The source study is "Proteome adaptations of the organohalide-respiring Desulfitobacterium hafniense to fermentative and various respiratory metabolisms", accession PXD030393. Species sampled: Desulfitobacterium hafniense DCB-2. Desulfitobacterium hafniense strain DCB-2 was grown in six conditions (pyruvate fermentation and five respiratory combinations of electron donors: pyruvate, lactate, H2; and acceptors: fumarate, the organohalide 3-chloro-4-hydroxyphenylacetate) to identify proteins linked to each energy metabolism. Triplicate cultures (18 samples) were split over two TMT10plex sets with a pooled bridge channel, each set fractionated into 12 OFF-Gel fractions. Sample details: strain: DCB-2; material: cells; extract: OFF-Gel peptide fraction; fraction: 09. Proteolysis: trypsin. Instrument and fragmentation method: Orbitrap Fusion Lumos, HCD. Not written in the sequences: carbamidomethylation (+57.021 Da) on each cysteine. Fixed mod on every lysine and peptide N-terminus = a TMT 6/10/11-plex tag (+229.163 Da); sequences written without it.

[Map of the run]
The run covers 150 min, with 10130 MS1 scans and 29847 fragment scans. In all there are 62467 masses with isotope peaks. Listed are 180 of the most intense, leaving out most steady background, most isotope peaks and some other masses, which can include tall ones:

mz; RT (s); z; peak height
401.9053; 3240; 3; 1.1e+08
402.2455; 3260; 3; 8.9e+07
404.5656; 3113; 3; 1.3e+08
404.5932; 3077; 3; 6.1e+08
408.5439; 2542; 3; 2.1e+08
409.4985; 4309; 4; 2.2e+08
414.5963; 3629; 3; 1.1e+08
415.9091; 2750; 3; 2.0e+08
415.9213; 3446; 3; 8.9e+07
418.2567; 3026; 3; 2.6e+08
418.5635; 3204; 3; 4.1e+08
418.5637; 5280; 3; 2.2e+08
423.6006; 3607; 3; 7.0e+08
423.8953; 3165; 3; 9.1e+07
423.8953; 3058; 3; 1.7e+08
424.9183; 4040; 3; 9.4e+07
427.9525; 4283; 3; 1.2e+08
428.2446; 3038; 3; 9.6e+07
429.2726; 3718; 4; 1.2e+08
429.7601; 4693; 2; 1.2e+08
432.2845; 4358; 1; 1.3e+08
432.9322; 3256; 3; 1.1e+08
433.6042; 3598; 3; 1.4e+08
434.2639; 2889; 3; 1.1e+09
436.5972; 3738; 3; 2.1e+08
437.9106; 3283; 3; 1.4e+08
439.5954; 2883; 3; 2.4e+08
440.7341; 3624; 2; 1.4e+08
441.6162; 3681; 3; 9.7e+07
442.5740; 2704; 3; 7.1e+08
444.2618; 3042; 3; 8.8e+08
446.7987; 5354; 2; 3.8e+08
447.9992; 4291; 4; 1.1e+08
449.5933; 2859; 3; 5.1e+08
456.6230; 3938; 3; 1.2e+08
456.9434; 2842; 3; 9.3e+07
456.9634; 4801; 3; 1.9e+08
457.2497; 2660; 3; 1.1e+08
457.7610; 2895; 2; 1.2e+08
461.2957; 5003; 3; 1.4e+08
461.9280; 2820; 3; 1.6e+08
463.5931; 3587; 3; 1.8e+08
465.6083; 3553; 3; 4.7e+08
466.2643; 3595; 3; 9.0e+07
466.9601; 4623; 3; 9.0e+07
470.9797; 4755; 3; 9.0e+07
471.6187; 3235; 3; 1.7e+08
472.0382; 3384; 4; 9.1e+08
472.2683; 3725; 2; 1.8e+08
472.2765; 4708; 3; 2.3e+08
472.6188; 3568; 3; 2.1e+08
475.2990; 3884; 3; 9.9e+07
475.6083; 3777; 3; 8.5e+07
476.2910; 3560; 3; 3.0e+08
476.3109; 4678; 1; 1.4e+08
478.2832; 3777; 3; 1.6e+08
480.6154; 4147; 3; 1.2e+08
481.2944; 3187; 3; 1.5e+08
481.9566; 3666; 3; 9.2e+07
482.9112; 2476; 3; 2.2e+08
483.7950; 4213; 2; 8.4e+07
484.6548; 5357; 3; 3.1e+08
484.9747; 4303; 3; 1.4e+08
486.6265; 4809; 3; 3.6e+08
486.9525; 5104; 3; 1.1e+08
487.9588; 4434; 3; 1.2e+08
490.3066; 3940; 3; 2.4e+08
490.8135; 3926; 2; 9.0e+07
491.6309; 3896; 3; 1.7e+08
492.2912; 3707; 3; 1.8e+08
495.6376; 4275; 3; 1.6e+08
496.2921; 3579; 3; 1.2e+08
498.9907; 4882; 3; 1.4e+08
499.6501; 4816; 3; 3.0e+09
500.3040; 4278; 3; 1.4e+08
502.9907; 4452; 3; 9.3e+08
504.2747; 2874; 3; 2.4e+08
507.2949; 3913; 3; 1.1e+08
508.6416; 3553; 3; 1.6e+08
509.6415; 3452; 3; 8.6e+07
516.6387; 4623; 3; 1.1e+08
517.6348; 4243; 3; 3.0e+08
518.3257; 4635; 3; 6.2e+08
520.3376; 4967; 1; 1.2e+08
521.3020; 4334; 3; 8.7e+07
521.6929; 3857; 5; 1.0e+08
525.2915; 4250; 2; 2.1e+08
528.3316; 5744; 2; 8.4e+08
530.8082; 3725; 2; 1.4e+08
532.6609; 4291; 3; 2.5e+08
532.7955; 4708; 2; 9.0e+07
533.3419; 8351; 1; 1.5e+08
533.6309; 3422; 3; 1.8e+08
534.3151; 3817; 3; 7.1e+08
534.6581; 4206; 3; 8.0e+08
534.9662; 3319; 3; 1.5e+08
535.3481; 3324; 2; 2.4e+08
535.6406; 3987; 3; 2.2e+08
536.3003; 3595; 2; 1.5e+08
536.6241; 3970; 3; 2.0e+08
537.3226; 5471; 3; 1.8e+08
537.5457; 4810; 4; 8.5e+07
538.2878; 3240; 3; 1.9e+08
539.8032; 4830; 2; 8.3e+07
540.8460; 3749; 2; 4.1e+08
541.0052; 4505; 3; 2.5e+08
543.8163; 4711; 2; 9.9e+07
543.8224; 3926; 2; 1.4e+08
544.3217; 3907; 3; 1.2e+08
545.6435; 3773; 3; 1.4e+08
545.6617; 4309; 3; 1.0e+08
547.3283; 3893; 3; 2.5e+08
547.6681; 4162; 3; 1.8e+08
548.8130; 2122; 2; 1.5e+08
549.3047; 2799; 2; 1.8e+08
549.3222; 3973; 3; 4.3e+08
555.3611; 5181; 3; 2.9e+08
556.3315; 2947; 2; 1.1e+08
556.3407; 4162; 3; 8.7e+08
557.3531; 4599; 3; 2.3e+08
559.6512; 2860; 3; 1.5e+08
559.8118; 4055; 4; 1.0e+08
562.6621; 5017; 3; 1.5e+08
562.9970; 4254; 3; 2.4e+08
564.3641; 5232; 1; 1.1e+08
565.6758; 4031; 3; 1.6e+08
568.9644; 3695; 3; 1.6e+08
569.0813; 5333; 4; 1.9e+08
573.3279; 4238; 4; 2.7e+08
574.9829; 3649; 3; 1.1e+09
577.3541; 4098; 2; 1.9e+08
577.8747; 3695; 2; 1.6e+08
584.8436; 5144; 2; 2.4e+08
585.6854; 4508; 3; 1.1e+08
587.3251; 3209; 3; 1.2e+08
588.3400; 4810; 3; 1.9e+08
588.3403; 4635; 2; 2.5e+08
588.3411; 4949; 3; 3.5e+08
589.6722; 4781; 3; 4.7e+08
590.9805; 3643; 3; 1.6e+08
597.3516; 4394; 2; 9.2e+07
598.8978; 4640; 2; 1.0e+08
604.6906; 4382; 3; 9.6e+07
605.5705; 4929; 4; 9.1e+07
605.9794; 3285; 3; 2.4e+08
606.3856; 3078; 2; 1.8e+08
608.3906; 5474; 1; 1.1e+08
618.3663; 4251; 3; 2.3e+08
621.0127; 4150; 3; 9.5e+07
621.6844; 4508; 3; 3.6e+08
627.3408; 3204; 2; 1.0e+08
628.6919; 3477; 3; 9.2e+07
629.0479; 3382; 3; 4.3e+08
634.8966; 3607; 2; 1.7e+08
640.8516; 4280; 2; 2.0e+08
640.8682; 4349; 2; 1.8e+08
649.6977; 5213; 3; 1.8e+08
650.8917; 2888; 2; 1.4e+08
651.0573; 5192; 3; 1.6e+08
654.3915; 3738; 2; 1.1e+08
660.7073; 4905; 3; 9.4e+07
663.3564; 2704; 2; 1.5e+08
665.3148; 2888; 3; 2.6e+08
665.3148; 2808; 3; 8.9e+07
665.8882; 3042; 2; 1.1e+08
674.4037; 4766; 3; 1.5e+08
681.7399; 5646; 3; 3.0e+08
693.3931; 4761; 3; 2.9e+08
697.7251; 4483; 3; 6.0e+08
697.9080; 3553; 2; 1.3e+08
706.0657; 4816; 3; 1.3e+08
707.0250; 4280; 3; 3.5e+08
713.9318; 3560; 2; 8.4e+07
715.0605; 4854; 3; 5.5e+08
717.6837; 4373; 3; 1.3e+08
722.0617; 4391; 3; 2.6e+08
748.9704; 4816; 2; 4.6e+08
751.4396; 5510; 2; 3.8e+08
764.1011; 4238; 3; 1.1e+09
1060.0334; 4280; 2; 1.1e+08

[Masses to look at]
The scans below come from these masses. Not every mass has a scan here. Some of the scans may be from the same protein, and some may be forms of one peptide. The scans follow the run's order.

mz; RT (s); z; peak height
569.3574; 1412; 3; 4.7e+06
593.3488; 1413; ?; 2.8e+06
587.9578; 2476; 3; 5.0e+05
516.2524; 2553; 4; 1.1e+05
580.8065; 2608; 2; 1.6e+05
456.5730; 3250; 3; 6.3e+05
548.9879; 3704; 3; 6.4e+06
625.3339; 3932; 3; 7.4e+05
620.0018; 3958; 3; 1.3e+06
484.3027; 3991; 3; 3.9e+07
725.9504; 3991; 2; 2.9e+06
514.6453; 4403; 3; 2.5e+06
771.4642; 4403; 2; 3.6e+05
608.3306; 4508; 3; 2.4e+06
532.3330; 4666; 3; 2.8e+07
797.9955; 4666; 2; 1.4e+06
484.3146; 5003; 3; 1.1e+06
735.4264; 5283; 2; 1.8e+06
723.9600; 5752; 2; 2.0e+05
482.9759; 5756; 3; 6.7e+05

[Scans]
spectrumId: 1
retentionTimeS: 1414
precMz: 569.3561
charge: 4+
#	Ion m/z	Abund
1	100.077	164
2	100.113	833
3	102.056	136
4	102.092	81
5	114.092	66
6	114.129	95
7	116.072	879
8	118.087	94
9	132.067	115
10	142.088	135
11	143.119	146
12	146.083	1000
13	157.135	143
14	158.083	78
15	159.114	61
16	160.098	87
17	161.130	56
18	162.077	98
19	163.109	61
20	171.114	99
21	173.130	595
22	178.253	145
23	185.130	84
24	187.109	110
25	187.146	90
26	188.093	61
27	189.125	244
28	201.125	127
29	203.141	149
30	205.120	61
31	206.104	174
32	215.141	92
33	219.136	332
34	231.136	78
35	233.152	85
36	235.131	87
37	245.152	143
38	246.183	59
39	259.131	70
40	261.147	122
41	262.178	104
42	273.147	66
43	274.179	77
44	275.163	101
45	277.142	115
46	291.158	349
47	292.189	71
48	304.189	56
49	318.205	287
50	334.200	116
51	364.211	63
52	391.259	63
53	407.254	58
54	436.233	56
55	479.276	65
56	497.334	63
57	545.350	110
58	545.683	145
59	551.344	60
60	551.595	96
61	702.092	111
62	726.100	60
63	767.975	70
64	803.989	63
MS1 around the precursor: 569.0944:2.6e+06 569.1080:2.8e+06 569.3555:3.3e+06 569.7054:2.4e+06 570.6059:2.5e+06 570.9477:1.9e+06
Shortlist: unknown

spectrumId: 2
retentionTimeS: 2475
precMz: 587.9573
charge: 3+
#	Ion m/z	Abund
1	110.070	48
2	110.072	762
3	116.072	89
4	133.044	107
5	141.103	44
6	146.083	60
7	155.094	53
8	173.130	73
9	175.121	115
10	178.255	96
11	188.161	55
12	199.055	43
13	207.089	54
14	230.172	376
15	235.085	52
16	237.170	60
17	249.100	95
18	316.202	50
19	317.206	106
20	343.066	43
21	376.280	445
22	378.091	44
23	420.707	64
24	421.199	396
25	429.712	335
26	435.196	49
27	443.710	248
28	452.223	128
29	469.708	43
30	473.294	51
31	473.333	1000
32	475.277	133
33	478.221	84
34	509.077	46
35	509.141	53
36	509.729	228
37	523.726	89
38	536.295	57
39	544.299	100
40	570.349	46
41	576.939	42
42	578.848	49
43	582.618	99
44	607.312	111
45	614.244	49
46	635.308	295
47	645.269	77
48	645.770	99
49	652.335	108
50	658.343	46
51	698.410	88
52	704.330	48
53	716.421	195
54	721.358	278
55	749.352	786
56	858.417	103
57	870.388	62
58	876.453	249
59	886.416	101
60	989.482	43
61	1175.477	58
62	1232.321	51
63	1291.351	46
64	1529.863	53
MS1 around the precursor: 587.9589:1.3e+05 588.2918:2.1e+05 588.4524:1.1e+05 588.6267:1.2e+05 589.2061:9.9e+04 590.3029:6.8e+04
Shortlist:
- SGTCNHCENPK | firm
From: Dimethylsulfoxide reductase, chain B (Dhaf_1949, B8FR74)
Explained peaks:
ion	m/z
y1	376.280
y2	473.333
y2²⁺	237.170
y4	716.421
y5	876.453
b1	317.206
b3	475.277
b4	635.308
b5	749.352
b6	886.416
b6²⁺	443.710
b7²⁺	523.726
b9²⁺	645.269
y3-NH3	570.349
y4-H2O	698.410
b6-NH3²⁺	435.196
a4	607.312
a5	721.358
a6	858.417
Imm-H	110.072
Imm-C(cam)	133.044
intact tag	230.172
b9²⁺+i	645.770

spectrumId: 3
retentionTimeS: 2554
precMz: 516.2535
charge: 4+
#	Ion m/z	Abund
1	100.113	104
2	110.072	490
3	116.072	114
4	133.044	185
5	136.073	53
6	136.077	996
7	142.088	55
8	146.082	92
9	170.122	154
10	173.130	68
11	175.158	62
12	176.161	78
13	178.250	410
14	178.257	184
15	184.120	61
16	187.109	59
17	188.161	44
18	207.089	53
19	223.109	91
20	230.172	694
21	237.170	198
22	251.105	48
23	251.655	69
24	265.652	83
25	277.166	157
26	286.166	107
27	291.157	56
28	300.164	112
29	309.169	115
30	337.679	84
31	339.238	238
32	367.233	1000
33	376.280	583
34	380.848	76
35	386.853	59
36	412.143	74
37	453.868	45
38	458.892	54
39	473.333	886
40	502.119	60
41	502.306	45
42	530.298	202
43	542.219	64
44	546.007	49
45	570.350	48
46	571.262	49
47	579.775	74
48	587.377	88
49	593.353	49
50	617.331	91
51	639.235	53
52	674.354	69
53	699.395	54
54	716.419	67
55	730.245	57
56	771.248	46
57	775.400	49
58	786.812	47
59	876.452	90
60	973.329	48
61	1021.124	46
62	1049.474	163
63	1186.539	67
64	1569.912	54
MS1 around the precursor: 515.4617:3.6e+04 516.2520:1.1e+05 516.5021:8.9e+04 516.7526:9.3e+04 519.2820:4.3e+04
Against scan 2, this peptide measures about 300.13 Da heavier. The peaks in common include scan 2's y1, y2, y2²⁺, y4 and y5. Shifted by that mass: scan 2's b1 to 617.331 (b3 here), b3 to 775.400 (b5 here), b5 to 1049.474 (b7 here), b6 to 1186.539 (b8 here).
Shortlist:
- HYSGTCNHCENPK | firm
From: Dimethylsulfoxide reductase, chain B (Dhaf_1949, B8FR74)
Explained peaks:
ion	m/z
y1	376.280
y2	473.333
y2²⁺	237.170
y3	587.377
y4	716.419
y5	876.452
b1	367.233
b1²⁺	184.120
b2	530.298
b2²⁺	265.652
b3	617.331
b3²⁺	309.169
b4	674.354
b4²⁺	337.679
b5	775.400
b7	1049.474
b8	1186.539
y3-NH3	570.350
y4-NH3	699.395
b3-H2O²⁺	300.164
b11-NH3²⁺	786.812
a1	339.238
a2	502.306
internal-YS-CO	223.109
internal-YS	251.105
internal-CNH	412.143
Imm-H	110.072
Imm-C(cam)	133.044
Imm-Y	136.077
intact tag	230.172

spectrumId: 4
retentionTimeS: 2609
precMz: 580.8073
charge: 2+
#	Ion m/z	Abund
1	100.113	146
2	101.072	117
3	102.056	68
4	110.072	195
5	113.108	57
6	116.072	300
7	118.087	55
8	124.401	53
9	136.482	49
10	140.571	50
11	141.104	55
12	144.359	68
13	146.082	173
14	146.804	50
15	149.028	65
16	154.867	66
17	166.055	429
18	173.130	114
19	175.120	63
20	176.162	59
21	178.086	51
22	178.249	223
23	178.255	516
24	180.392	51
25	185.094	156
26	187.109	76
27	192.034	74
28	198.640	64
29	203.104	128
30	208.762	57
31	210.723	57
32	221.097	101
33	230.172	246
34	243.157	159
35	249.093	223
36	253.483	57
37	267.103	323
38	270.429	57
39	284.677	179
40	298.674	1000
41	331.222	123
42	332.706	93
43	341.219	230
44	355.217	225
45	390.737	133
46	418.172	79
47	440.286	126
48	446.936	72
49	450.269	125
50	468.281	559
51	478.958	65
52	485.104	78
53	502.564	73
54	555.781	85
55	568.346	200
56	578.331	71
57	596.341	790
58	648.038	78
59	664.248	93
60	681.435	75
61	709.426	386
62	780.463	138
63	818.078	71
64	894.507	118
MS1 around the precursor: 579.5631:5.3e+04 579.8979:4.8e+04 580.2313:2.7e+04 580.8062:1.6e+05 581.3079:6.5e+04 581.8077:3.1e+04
Shortlist:
- THQIANTM[Oxidation] | firm
From: Twitching motility protein (Dhaf_3527, B8FQ84)
Explained peaks:
ion	m/z
y1	166.055
y2	267.103
b1	331.222
b2	468.281
b3	596.341
b4	709.426
b4²⁺	355.217
b5	780.463
b5²⁺	390.737
b6	894.507
y1-CH4SO	102.056
y2-CH4SO	203.104
y2-H2O	249.093
b2-H2O	450.269
b3-H2O	578.331
a2	440.286
a3	568.346
a4	681.435
Imm-Q	101.072
Imm-H	110.072
intact tag	230.172

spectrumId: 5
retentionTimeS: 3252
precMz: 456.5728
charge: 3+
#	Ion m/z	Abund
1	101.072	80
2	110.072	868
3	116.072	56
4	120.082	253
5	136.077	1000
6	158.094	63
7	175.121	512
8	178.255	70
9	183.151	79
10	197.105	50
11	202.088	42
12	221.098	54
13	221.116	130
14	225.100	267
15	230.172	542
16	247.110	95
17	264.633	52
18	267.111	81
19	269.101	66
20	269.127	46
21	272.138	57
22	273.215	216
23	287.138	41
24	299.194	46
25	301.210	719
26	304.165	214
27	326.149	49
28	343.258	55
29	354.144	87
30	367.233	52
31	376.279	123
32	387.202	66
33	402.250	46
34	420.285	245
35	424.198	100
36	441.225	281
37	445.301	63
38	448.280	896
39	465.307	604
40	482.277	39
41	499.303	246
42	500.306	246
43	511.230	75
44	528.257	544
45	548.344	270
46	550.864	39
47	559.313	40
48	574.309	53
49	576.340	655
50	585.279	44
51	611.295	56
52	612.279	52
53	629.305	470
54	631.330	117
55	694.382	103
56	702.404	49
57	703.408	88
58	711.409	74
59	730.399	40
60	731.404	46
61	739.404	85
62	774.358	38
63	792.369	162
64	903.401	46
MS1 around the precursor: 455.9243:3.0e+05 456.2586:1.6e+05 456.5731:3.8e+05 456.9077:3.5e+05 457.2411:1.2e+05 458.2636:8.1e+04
Shortlist:
- AFQYTSHER | firm
From: Putative serine protein kinase, PrkA (Dhaf_3006, B8FYV6)
Explained peaks:
ion	m/z
y1	175.121
y2	304.165
y3	441.225
y3²⁺	221.116
y4	528.257
y4²⁺	264.633
y5	629.305
y6	792.369
b1	301.210
b2	448.280
b3	576.340
b4	739.404
y1-NH3	158.094
y2-NH3	287.138
y3-NH3	424.198
y4-NH3	511.230
y5-H2O	611.295
y5-NH3	612.279
y6-H2O	774.358
y7-NH3	903.401
b3-NH3	559.313
a1	273.215
a2	420.285
a3	548.344
a4	711.409
internal-SH-CO	197.105
internal-SH	225.100
internal-HE	267.111
internal-TSH	326.149
internal-SHE	354.144
Imm-Q	101.072
Imm-H	110.072
Imm-F	120.082
Imm-Y	136.077
intact tag	230.172

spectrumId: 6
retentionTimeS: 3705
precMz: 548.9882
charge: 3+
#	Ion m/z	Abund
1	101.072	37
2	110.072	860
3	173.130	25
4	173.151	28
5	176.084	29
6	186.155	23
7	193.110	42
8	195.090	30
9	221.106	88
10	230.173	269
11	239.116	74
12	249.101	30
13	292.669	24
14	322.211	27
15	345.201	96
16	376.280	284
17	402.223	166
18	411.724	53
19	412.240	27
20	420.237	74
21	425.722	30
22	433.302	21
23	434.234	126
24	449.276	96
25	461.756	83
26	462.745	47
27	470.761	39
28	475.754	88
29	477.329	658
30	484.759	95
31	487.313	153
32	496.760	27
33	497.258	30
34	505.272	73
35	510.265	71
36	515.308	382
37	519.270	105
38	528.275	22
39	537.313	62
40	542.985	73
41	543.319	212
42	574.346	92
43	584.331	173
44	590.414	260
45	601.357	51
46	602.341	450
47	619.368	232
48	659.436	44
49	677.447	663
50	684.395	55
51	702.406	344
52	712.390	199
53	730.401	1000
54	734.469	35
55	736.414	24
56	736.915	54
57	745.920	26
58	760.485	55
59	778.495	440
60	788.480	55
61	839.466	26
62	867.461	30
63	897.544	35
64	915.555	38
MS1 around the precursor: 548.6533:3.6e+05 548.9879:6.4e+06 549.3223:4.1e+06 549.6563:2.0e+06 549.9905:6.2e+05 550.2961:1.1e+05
Shortlist:
- DGLSQHTSITK | firm
From: Putative serine protein kinase, PrkA (Dhaf_3006, B8FYV6)
Explained peaks:
ion	m/z
y1	376.280
y2	477.329
y3	590.414
y4	677.447
y5	778.495
y6	915.555
b1	345.201
b2	402.223
b3	515.308
b4	602.341
b5	730.401
b6	867.461
b6²⁺	434.234
b7²⁺	484.759
b8²⁺	528.275
y4-H2O	659.436
y5-H2O	760.485
y6-H2O	897.544
y6-H2O²⁺	449.276
b4-H2O	584.331
b5-H2O	712.390
b6-NH3²⁺	425.722
b7-H2O²⁺	475.754
b8-H2O²⁺	519.270
a3	487.313
a4	574.346
a5	702.406
a6	839.466
p-H2O³⁺	542.985
internal-HT-H2O	221.106
internal-HT	239.116
Imm-Q	101.072
Imm-H	110.072
intact tag	230.173

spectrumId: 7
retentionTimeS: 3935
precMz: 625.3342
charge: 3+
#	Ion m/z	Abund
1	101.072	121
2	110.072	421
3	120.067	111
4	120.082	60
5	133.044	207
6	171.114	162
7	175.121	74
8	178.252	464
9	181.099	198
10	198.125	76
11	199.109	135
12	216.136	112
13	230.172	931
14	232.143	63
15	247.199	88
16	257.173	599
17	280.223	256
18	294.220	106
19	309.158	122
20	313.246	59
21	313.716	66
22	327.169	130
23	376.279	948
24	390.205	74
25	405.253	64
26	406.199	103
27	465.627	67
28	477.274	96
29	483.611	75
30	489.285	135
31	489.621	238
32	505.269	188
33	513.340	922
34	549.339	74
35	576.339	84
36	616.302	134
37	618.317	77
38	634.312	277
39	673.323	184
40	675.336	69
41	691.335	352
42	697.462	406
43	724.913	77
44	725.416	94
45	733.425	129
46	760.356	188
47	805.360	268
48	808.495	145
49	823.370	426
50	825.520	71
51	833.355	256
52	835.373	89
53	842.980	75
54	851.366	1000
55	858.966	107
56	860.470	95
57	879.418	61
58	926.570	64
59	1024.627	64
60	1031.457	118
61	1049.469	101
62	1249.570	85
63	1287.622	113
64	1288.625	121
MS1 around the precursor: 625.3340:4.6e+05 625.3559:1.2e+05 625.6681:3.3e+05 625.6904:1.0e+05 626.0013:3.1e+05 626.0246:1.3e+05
Shortlist: unidentified

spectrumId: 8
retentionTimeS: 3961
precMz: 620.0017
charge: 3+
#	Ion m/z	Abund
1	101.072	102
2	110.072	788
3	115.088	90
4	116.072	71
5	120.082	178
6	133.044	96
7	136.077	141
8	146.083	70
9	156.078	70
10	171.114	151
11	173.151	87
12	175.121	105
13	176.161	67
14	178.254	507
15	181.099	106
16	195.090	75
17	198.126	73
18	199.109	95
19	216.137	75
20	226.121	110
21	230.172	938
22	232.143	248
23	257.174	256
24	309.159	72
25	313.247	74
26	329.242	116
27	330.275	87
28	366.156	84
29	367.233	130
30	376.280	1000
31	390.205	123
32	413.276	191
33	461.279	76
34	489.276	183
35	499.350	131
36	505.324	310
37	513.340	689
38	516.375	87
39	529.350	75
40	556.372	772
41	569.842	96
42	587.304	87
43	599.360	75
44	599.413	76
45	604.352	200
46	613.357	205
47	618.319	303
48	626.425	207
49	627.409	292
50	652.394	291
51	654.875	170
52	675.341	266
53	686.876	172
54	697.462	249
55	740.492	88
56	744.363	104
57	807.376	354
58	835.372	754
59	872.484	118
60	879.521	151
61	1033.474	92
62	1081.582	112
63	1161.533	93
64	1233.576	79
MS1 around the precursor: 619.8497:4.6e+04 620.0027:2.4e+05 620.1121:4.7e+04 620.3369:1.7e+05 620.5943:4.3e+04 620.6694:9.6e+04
Shortlist:
- CVEGCPTQALHK | firm
From: Dimethylsulfoxide reductase, chain B (Dhaf_1949, B8FR74)
Explained peaks:
ion	m/z
y1	376.280
y2	513.340
y2²⁺	257.174
y3	626.425
y4	697.462
b1	390.205
b2	489.276
b3	618.319
b4	675.341
b5	835.372
b7	1033.474
b8	1161.533
a2	461.279
a5	807.376
Imm-Q	101.072
Imm-H	110.072
Imm-C(cam)	133.044
intact tag	230.172

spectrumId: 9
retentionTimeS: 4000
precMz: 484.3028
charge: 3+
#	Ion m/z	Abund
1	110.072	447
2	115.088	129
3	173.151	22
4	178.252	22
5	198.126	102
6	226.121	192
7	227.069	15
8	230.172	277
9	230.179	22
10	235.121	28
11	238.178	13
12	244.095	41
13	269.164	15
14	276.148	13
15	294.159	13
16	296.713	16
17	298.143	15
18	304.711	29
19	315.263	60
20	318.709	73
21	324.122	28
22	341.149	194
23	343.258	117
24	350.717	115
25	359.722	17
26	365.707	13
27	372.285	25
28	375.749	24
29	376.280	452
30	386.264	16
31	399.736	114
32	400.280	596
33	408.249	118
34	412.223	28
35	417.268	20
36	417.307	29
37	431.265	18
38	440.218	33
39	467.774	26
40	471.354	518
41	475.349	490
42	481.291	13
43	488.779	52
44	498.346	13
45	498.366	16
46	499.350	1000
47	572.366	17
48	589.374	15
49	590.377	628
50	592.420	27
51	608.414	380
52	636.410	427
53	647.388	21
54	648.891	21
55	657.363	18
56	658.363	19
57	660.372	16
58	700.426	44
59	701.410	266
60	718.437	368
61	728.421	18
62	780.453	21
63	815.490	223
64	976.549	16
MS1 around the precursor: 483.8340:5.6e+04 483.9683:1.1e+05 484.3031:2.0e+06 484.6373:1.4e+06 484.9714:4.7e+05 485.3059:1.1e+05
Shortlist:
- LGVHPQDVK | firm
From: ABC transporter related (Dhaf_1945, B8FR70)
Explained peaks:
ion	m/z
y1	376.280
y2	475.349
y2²⁺	238.178
y3	590.377
y4	718.437
y4²⁺	359.722
y5	815.490
y5²⁺	408.249
b1	343.258
b2	400.280
b3	499.350
b4	636.410
b4²⁺	318.709
b6²⁺	431.265
b7	976.549
b7²⁺	488.779
y3-H2O	572.366
y4-H2O	700.426
y4-NH3	701.410
y4-H2O²⁺	350.717
y5-NH3²⁺	399.736
y6-H2O²⁺	467.774
a1	315.263
a2	372.285
a3	471.354
a4	608.414
internal-PQ-CO	198.126
internal-PQ	226.121
internal-HP	235.121
internal-QD	244.095
internal-GVH	294.159
internal-PQD	341.149
internal-PQDV	440.218
Imm-H	110.072
intact tag	230.172

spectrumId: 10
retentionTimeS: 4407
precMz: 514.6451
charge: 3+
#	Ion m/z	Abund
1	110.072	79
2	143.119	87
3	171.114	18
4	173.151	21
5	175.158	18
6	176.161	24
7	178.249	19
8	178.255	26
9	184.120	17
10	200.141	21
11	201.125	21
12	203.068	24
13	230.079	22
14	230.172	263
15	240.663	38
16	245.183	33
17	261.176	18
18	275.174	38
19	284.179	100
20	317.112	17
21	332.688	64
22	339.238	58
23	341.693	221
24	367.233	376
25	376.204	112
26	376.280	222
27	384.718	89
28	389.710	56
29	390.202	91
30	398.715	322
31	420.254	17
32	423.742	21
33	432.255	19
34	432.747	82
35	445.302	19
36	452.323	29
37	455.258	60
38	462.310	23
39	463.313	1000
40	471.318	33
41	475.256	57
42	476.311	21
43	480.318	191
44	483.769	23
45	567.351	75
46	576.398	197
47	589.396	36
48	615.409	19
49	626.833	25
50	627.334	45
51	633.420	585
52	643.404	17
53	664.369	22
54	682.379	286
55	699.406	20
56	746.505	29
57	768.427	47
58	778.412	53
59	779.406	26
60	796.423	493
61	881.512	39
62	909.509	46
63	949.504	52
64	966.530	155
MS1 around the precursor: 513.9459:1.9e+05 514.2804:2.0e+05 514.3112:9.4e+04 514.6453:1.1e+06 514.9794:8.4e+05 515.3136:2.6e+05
Shortlist:
- HLSDNLGISK | firm
From: Sigma54 specific transcriptional regulator, Fis family (Dhaf_3047, B8G009)
Explained peaks:
ion	m/z
y1	376.280
y2	463.313
y3	576.398
y4	633.420
y5	746.505
b1	367.233
b1²⁺	184.120
b2	480.318
b2²⁺	240.663
b3	567.351
b3²⁺	284.179
b4	682.379
b4²⁺	341.693
b5	796.423
b5²⁺	398.715
b6	909.509
b6²⁺	455.258
b7	966.530
b7²⁺	483.769
y2-H2O	445.302
y4-H2O	615.409
b2-H2O	462.310
b3-H2O²⁺	275.174
b4-H2O	664.369
b4-H2O²⁺	332.688
b5-H2O	778.412
b5-H2O²⁺	389.710
b5-NH3²⁺	390.202
b7-NH3	949.504
b7-NH3²⁺	475.256
a1	339.238
a2	452.323
a5	768.427
a6	881.512
internal-LG-CO	143.119
internal-LG	171.114
internal-LS	201.125
internal-SD	203.068
internal-DN	230.079
internal-SDN	317.112
Imm-H	110.072
intact tag	230.172

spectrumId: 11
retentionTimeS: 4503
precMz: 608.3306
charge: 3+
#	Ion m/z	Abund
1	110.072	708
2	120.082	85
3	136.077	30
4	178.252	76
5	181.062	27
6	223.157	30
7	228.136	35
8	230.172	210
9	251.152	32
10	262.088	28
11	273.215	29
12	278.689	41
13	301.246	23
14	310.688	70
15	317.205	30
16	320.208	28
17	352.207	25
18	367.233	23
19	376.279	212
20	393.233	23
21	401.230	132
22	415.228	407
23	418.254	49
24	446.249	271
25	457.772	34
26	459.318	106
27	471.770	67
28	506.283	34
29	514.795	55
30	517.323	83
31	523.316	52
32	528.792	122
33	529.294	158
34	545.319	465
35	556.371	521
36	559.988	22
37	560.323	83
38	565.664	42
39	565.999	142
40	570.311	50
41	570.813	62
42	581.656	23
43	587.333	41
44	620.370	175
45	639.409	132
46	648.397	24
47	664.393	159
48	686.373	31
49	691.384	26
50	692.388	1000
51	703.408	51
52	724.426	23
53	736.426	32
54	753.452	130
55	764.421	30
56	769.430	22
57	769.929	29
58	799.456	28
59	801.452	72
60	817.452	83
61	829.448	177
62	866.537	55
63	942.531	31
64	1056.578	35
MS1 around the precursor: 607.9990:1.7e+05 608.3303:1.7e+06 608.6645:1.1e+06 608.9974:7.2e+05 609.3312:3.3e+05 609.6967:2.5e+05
Shortlist:
- SEVFHLNM[Oxidation]PM[Oxidation]K | firm
From: o-succinylbenzoate synthase (menC, B8FTZ2)
Explained peaks:
ion	m/z
y1	376.279
y2	523.316
y3	620.370
y3²⁺	310.688
b1	317.205
b2	446.249
b3	545.319
b4	692.388
b5	829.448
b5²⁺	415.228
b6	942.531
b6²⁺	471.770
b7	1056.578
b7²⁺	528.792
y2-CH4SO	459.318
y3-CH4SO	556.371
y3-CH4SO²⁺	278.689
y4-CH4SO	703.408
y5-CH4SO	817.452
a2	418.254
a3	517.323
a4	664.393
a5	801.452
internal-HL-CO	223.157
internal-LN	228.136
internal-HL	251.152
internal-NM[Oxidation]	262.088
Imm-H	110.072
Imm-F	120.082
intact tag	230.172
b7²⁺+i	529.294

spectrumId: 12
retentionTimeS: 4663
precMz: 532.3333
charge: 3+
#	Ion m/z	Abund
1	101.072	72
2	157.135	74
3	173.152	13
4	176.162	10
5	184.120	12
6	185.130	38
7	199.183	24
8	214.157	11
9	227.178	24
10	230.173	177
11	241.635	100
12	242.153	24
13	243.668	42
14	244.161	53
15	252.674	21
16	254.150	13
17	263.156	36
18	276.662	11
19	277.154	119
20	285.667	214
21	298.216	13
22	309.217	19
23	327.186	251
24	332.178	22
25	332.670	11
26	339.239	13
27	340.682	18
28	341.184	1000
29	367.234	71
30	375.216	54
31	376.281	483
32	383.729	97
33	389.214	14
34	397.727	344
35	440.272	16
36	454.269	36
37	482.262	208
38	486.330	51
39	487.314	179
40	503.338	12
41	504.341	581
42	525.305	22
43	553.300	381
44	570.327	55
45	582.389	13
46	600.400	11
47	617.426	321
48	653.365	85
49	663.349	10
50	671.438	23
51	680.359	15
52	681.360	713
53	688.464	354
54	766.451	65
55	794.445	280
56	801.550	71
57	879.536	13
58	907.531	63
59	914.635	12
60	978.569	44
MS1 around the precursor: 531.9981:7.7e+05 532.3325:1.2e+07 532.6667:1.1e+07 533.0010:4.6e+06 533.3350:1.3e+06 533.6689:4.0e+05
Shortlist:
- HDAQLLALQK | firm
From: Putative signal transduction protein with CBS and DRTGG domains (Dhaf_2409, B8FTK3)
Explained peaks:
ion	m/z
y1	376.281
y2	504.341
y2²⁺	252.674
y3	617.426
y3²⁺	309.217
y4	688.464
y5	801.550
y6	914.635
b1	367.234
b1²⁺	184.120
b2	482.262
b2²⁺	241.635
b3	553.300
b3²⁺	277.154
b4	681.360
b4²⁺	341.184
b5	794.445
b5²⁺	397.727
b6	907.531
b6²⁺	454.269
b7	978.569
y2-H2O	486.330
y2-NH3	487.314
y2-NH3²⁺	244.161
y3-NH3	600.400
y4-NH3	671.438
b4-H2O	663.349
b4-H2O²⁺	332.178
b4-NH3²⁺	332.670
b5-NH3²⁺	389.214
a1	339.239
a3	525.305
a4	653.365
a5	766.451
a6	879.536
internal-LA-CO	157.135
internal-LA	185.130
internal-LL-CO	199.183
internal-QL-CO	214.157
internal-LL	227.178
internal-QL	242.153
internal-LLA	298.216
Imm-Q	101.072
intact tag	230.173

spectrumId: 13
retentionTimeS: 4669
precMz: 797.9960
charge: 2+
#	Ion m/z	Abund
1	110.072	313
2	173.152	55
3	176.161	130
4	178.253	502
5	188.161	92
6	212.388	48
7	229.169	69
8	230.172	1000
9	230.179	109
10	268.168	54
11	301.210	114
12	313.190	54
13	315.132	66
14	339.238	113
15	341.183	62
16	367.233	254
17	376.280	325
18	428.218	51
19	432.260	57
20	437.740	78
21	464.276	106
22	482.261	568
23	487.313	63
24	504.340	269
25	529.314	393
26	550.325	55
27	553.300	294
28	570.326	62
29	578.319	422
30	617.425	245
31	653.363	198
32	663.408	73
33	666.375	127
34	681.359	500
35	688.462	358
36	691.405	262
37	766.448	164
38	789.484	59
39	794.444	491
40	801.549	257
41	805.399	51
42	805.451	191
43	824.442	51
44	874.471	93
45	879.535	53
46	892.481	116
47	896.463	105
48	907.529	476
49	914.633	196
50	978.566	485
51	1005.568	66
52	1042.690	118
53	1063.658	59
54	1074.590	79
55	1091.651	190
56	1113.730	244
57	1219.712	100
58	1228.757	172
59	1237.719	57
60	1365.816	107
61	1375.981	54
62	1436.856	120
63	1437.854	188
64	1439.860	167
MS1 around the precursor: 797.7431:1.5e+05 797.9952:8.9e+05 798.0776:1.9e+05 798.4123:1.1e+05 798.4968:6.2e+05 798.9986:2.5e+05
Same neutral mass as scan 12, at another charge and at about the same time. Shared peaks include scan 12's b6, b7, y1, y2, y3, y4, y5 and y6.
Shortlist:
- HDAQLLALQK | firm
From: Putative signal transduction protein with CBS and DRTGG domains (Dhaf_2409, B8FTK3)
Explained peaks:
ion	m/z
y1	376.280
y2	504.340
y3	617.425
y4	688.462
y5	801.549
y6	914.633
y7	1042.690
y8	1113.730
y9	1228.757
b1	367.233
b2	482.261
b3	553.300
b4	681.359
b5	794.444
b6	907.529
b7	978.566
b8	1091.651
b9	1219.712
y2-NH3	487.313
a1	339.238
a4	653.363
a5	766.448
a6	879.535
a8	1063.658
p-NH3²⁺	789.484
internal-AQL	313.190
internal-DAQ	315.132
internal-DAQL	428.218
Imm-H	110.072
intact tag	230.172

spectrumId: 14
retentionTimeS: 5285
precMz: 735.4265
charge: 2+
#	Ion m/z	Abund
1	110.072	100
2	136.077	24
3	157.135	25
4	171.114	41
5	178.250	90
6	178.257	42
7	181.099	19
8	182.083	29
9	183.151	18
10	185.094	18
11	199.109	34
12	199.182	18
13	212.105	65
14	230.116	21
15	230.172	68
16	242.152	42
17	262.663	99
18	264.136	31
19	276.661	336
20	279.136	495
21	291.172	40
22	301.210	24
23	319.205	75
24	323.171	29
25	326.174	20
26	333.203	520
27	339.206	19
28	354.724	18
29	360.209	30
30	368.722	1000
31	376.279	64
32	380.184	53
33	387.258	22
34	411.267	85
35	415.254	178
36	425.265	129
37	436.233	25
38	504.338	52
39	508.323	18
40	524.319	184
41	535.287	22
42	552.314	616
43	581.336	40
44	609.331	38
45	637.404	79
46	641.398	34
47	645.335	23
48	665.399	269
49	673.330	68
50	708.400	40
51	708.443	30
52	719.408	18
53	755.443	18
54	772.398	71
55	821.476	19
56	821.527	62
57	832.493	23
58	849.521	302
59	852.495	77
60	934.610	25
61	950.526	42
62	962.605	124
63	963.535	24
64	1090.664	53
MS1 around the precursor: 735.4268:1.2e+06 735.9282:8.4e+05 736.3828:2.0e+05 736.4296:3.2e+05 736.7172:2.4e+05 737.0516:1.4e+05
Shortlist:
- ANHLAIIQTPY | firm
From: Putative signal transduction protein with CBS and DRTGG domains (Dhaf_2409, B8FTK3)
Explained peaks:
ion	m/z
y1	182.083
y2	279.136
y3	380.184
b1	301.210
b2	415.254
b3	552.314
b4	665.399
b5²⁺	368.722
b6	849.521
b6²⁺	425.265
b7	962.605
b8	1090.664
b3-NH3	535.287
b5-NH3	719.408
b5-NH3²⁺	360.209
b6-NH3	832.493
a2	387.258
a3	524.319
a4	637.404
a6	821.527
a7	934.610
internal-TP-CO	171.114
internal-TP-H2O	181.099
internal-TP	199.109
internal-QT-H2O	212.105
internal-QT	230.116
internal-IQ	242.152
internal-NHLA	436.233
Imm-H	110.072
Imm-Y	136.077
intact tag	230.172

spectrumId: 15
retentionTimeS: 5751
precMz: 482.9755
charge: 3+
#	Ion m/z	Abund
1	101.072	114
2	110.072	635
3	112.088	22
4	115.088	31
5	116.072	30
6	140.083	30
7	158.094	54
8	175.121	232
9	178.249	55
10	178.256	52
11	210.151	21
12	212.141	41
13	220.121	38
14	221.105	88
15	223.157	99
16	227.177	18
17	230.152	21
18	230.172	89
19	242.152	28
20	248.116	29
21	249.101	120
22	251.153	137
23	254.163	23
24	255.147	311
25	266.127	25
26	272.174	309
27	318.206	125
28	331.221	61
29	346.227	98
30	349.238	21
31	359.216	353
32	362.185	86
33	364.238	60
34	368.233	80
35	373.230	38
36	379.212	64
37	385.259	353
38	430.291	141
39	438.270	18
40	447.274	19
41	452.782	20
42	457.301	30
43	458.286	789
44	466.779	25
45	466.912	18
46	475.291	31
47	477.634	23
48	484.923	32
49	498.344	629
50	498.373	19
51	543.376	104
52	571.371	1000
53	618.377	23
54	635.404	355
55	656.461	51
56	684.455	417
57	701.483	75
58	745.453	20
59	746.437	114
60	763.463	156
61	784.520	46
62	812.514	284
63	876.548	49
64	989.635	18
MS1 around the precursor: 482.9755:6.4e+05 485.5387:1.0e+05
Shortlist:
- EVLLQHLLPR | firm
From: o-succinylbenzoate synthase (menC, B8FTZ2)
Explained peaks:
ion	m/z
y1	175.121
y2	272.174
y3	385.259
y4	498.344
y5	635.404
y5²⁺	318.206
y6	763.463
y7	876.548
y8	989.635
b1	359.216
b2	458.286
b3	571.371
b4	684.455
b5	812.514
b6²⁺	475.291
y1-NH3	158.094
y2-H2O	254.163
y2-NH3	255.147
y3-NH3	368.233
y5-NH3	618.377
y6-NH3	746.437
b6-NH3²⁺	466.779
a1	331.221
a2	430.291
a3	543.376
a4	656.461
a5	784.520
internal-HL-CO	223.157
internal-LL	227.177
internal-LQ	242.152
internal-HL	251.153
internal-QH	266.127
internal-HLL	364.238
internal-LQH	379.212
Imm-Q	101.072
Imm-H	110.072
Imm-R-NH3	112.088
intact tag	230.172

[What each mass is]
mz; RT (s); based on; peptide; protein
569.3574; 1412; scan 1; not assigned; -
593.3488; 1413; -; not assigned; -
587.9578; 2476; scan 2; SGTCNHCENPK; Dimethylsulfoxide reductase, chain B (B8FR74)
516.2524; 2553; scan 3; HYSGTCNHCENPK; Dimethylsulfoxide reductase, chain B (B8FR74)
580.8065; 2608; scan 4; THQIANTM[Oxidation]; Twitching motility protein (B8FQ84)
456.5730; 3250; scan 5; AFQYTSHER; Putative serine protein kinase, PrkA (B8FYV6)
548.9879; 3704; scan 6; DGLSQHTSITK; Putative serine protein kinase, PrkA (B8FYV6)
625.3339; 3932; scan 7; not assigned; -
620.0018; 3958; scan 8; CVEGCPTQALHK; Dimethylsulfoxide reductase, chain B (B8FR74)
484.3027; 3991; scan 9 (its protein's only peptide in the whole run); LGVHPQDVK; ABC transporter related (B8FR70) (rests on one peptide)
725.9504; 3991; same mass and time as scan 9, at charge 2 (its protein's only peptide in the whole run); LGVHPQDVK; ABC transporter related (B8FR70) (rests on one peptide)
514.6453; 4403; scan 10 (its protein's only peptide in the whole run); HLSDNLGISK; Sigma54 specific transcriptional regulator, Fis family (B8G009) (rests on one peptide)
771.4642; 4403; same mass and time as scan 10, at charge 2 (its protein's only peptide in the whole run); HLSDNLGISK; Sigma54 specific transcriptional regulator, Fis family (B8G009) (rests on one peptide)
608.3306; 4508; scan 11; SEVFHLNM[Oxidation]PM[Oxidation]K; menC
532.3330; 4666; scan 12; HDAQLLALQK; Putative signal transduction protein with CBS and DRTGG domains (B8FTK3)
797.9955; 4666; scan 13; HDAQLLALQK; Putative signal transduction protein with CBS and DRTGG domains (B8FTK3)
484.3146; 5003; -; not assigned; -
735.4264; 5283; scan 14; ANHLAIIQTPY; Putative signal transduction protein with CBS and DRTGG domains (B8FTK3)
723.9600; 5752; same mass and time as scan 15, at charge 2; EVLLQHLLPR; menC
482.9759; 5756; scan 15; EVLLQHLLPR; menC

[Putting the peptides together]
- Scans 2, 3 and 8: 3 peptides of Dimethylsulfoxide reductase, chain B (Dhaf_1949, B8FR74). These scans cover residues 53-77 of its 191 residues.
- Scans 5 and 6: 2 peptides of Putative serine protein kinase, PrkA (Dhaf_3006, B8FYV6). These scans cover residues 443-453 and 560-568 of its 633 residues.
- Scans 11 and 15: 2 peptides of o-succinylbenzoate synthase (menC, B8FTZ2). These scans cover residues 6-16 and 66-75 of its 378 residues.
- Scans 12, 13 and 14: 2 peptides of Putative signal transduction protein with CBS and DRTGG domains (Dhaf_2409, B8FTK3). These scans cover residues 126-135 and 157-167 of its 437 residues.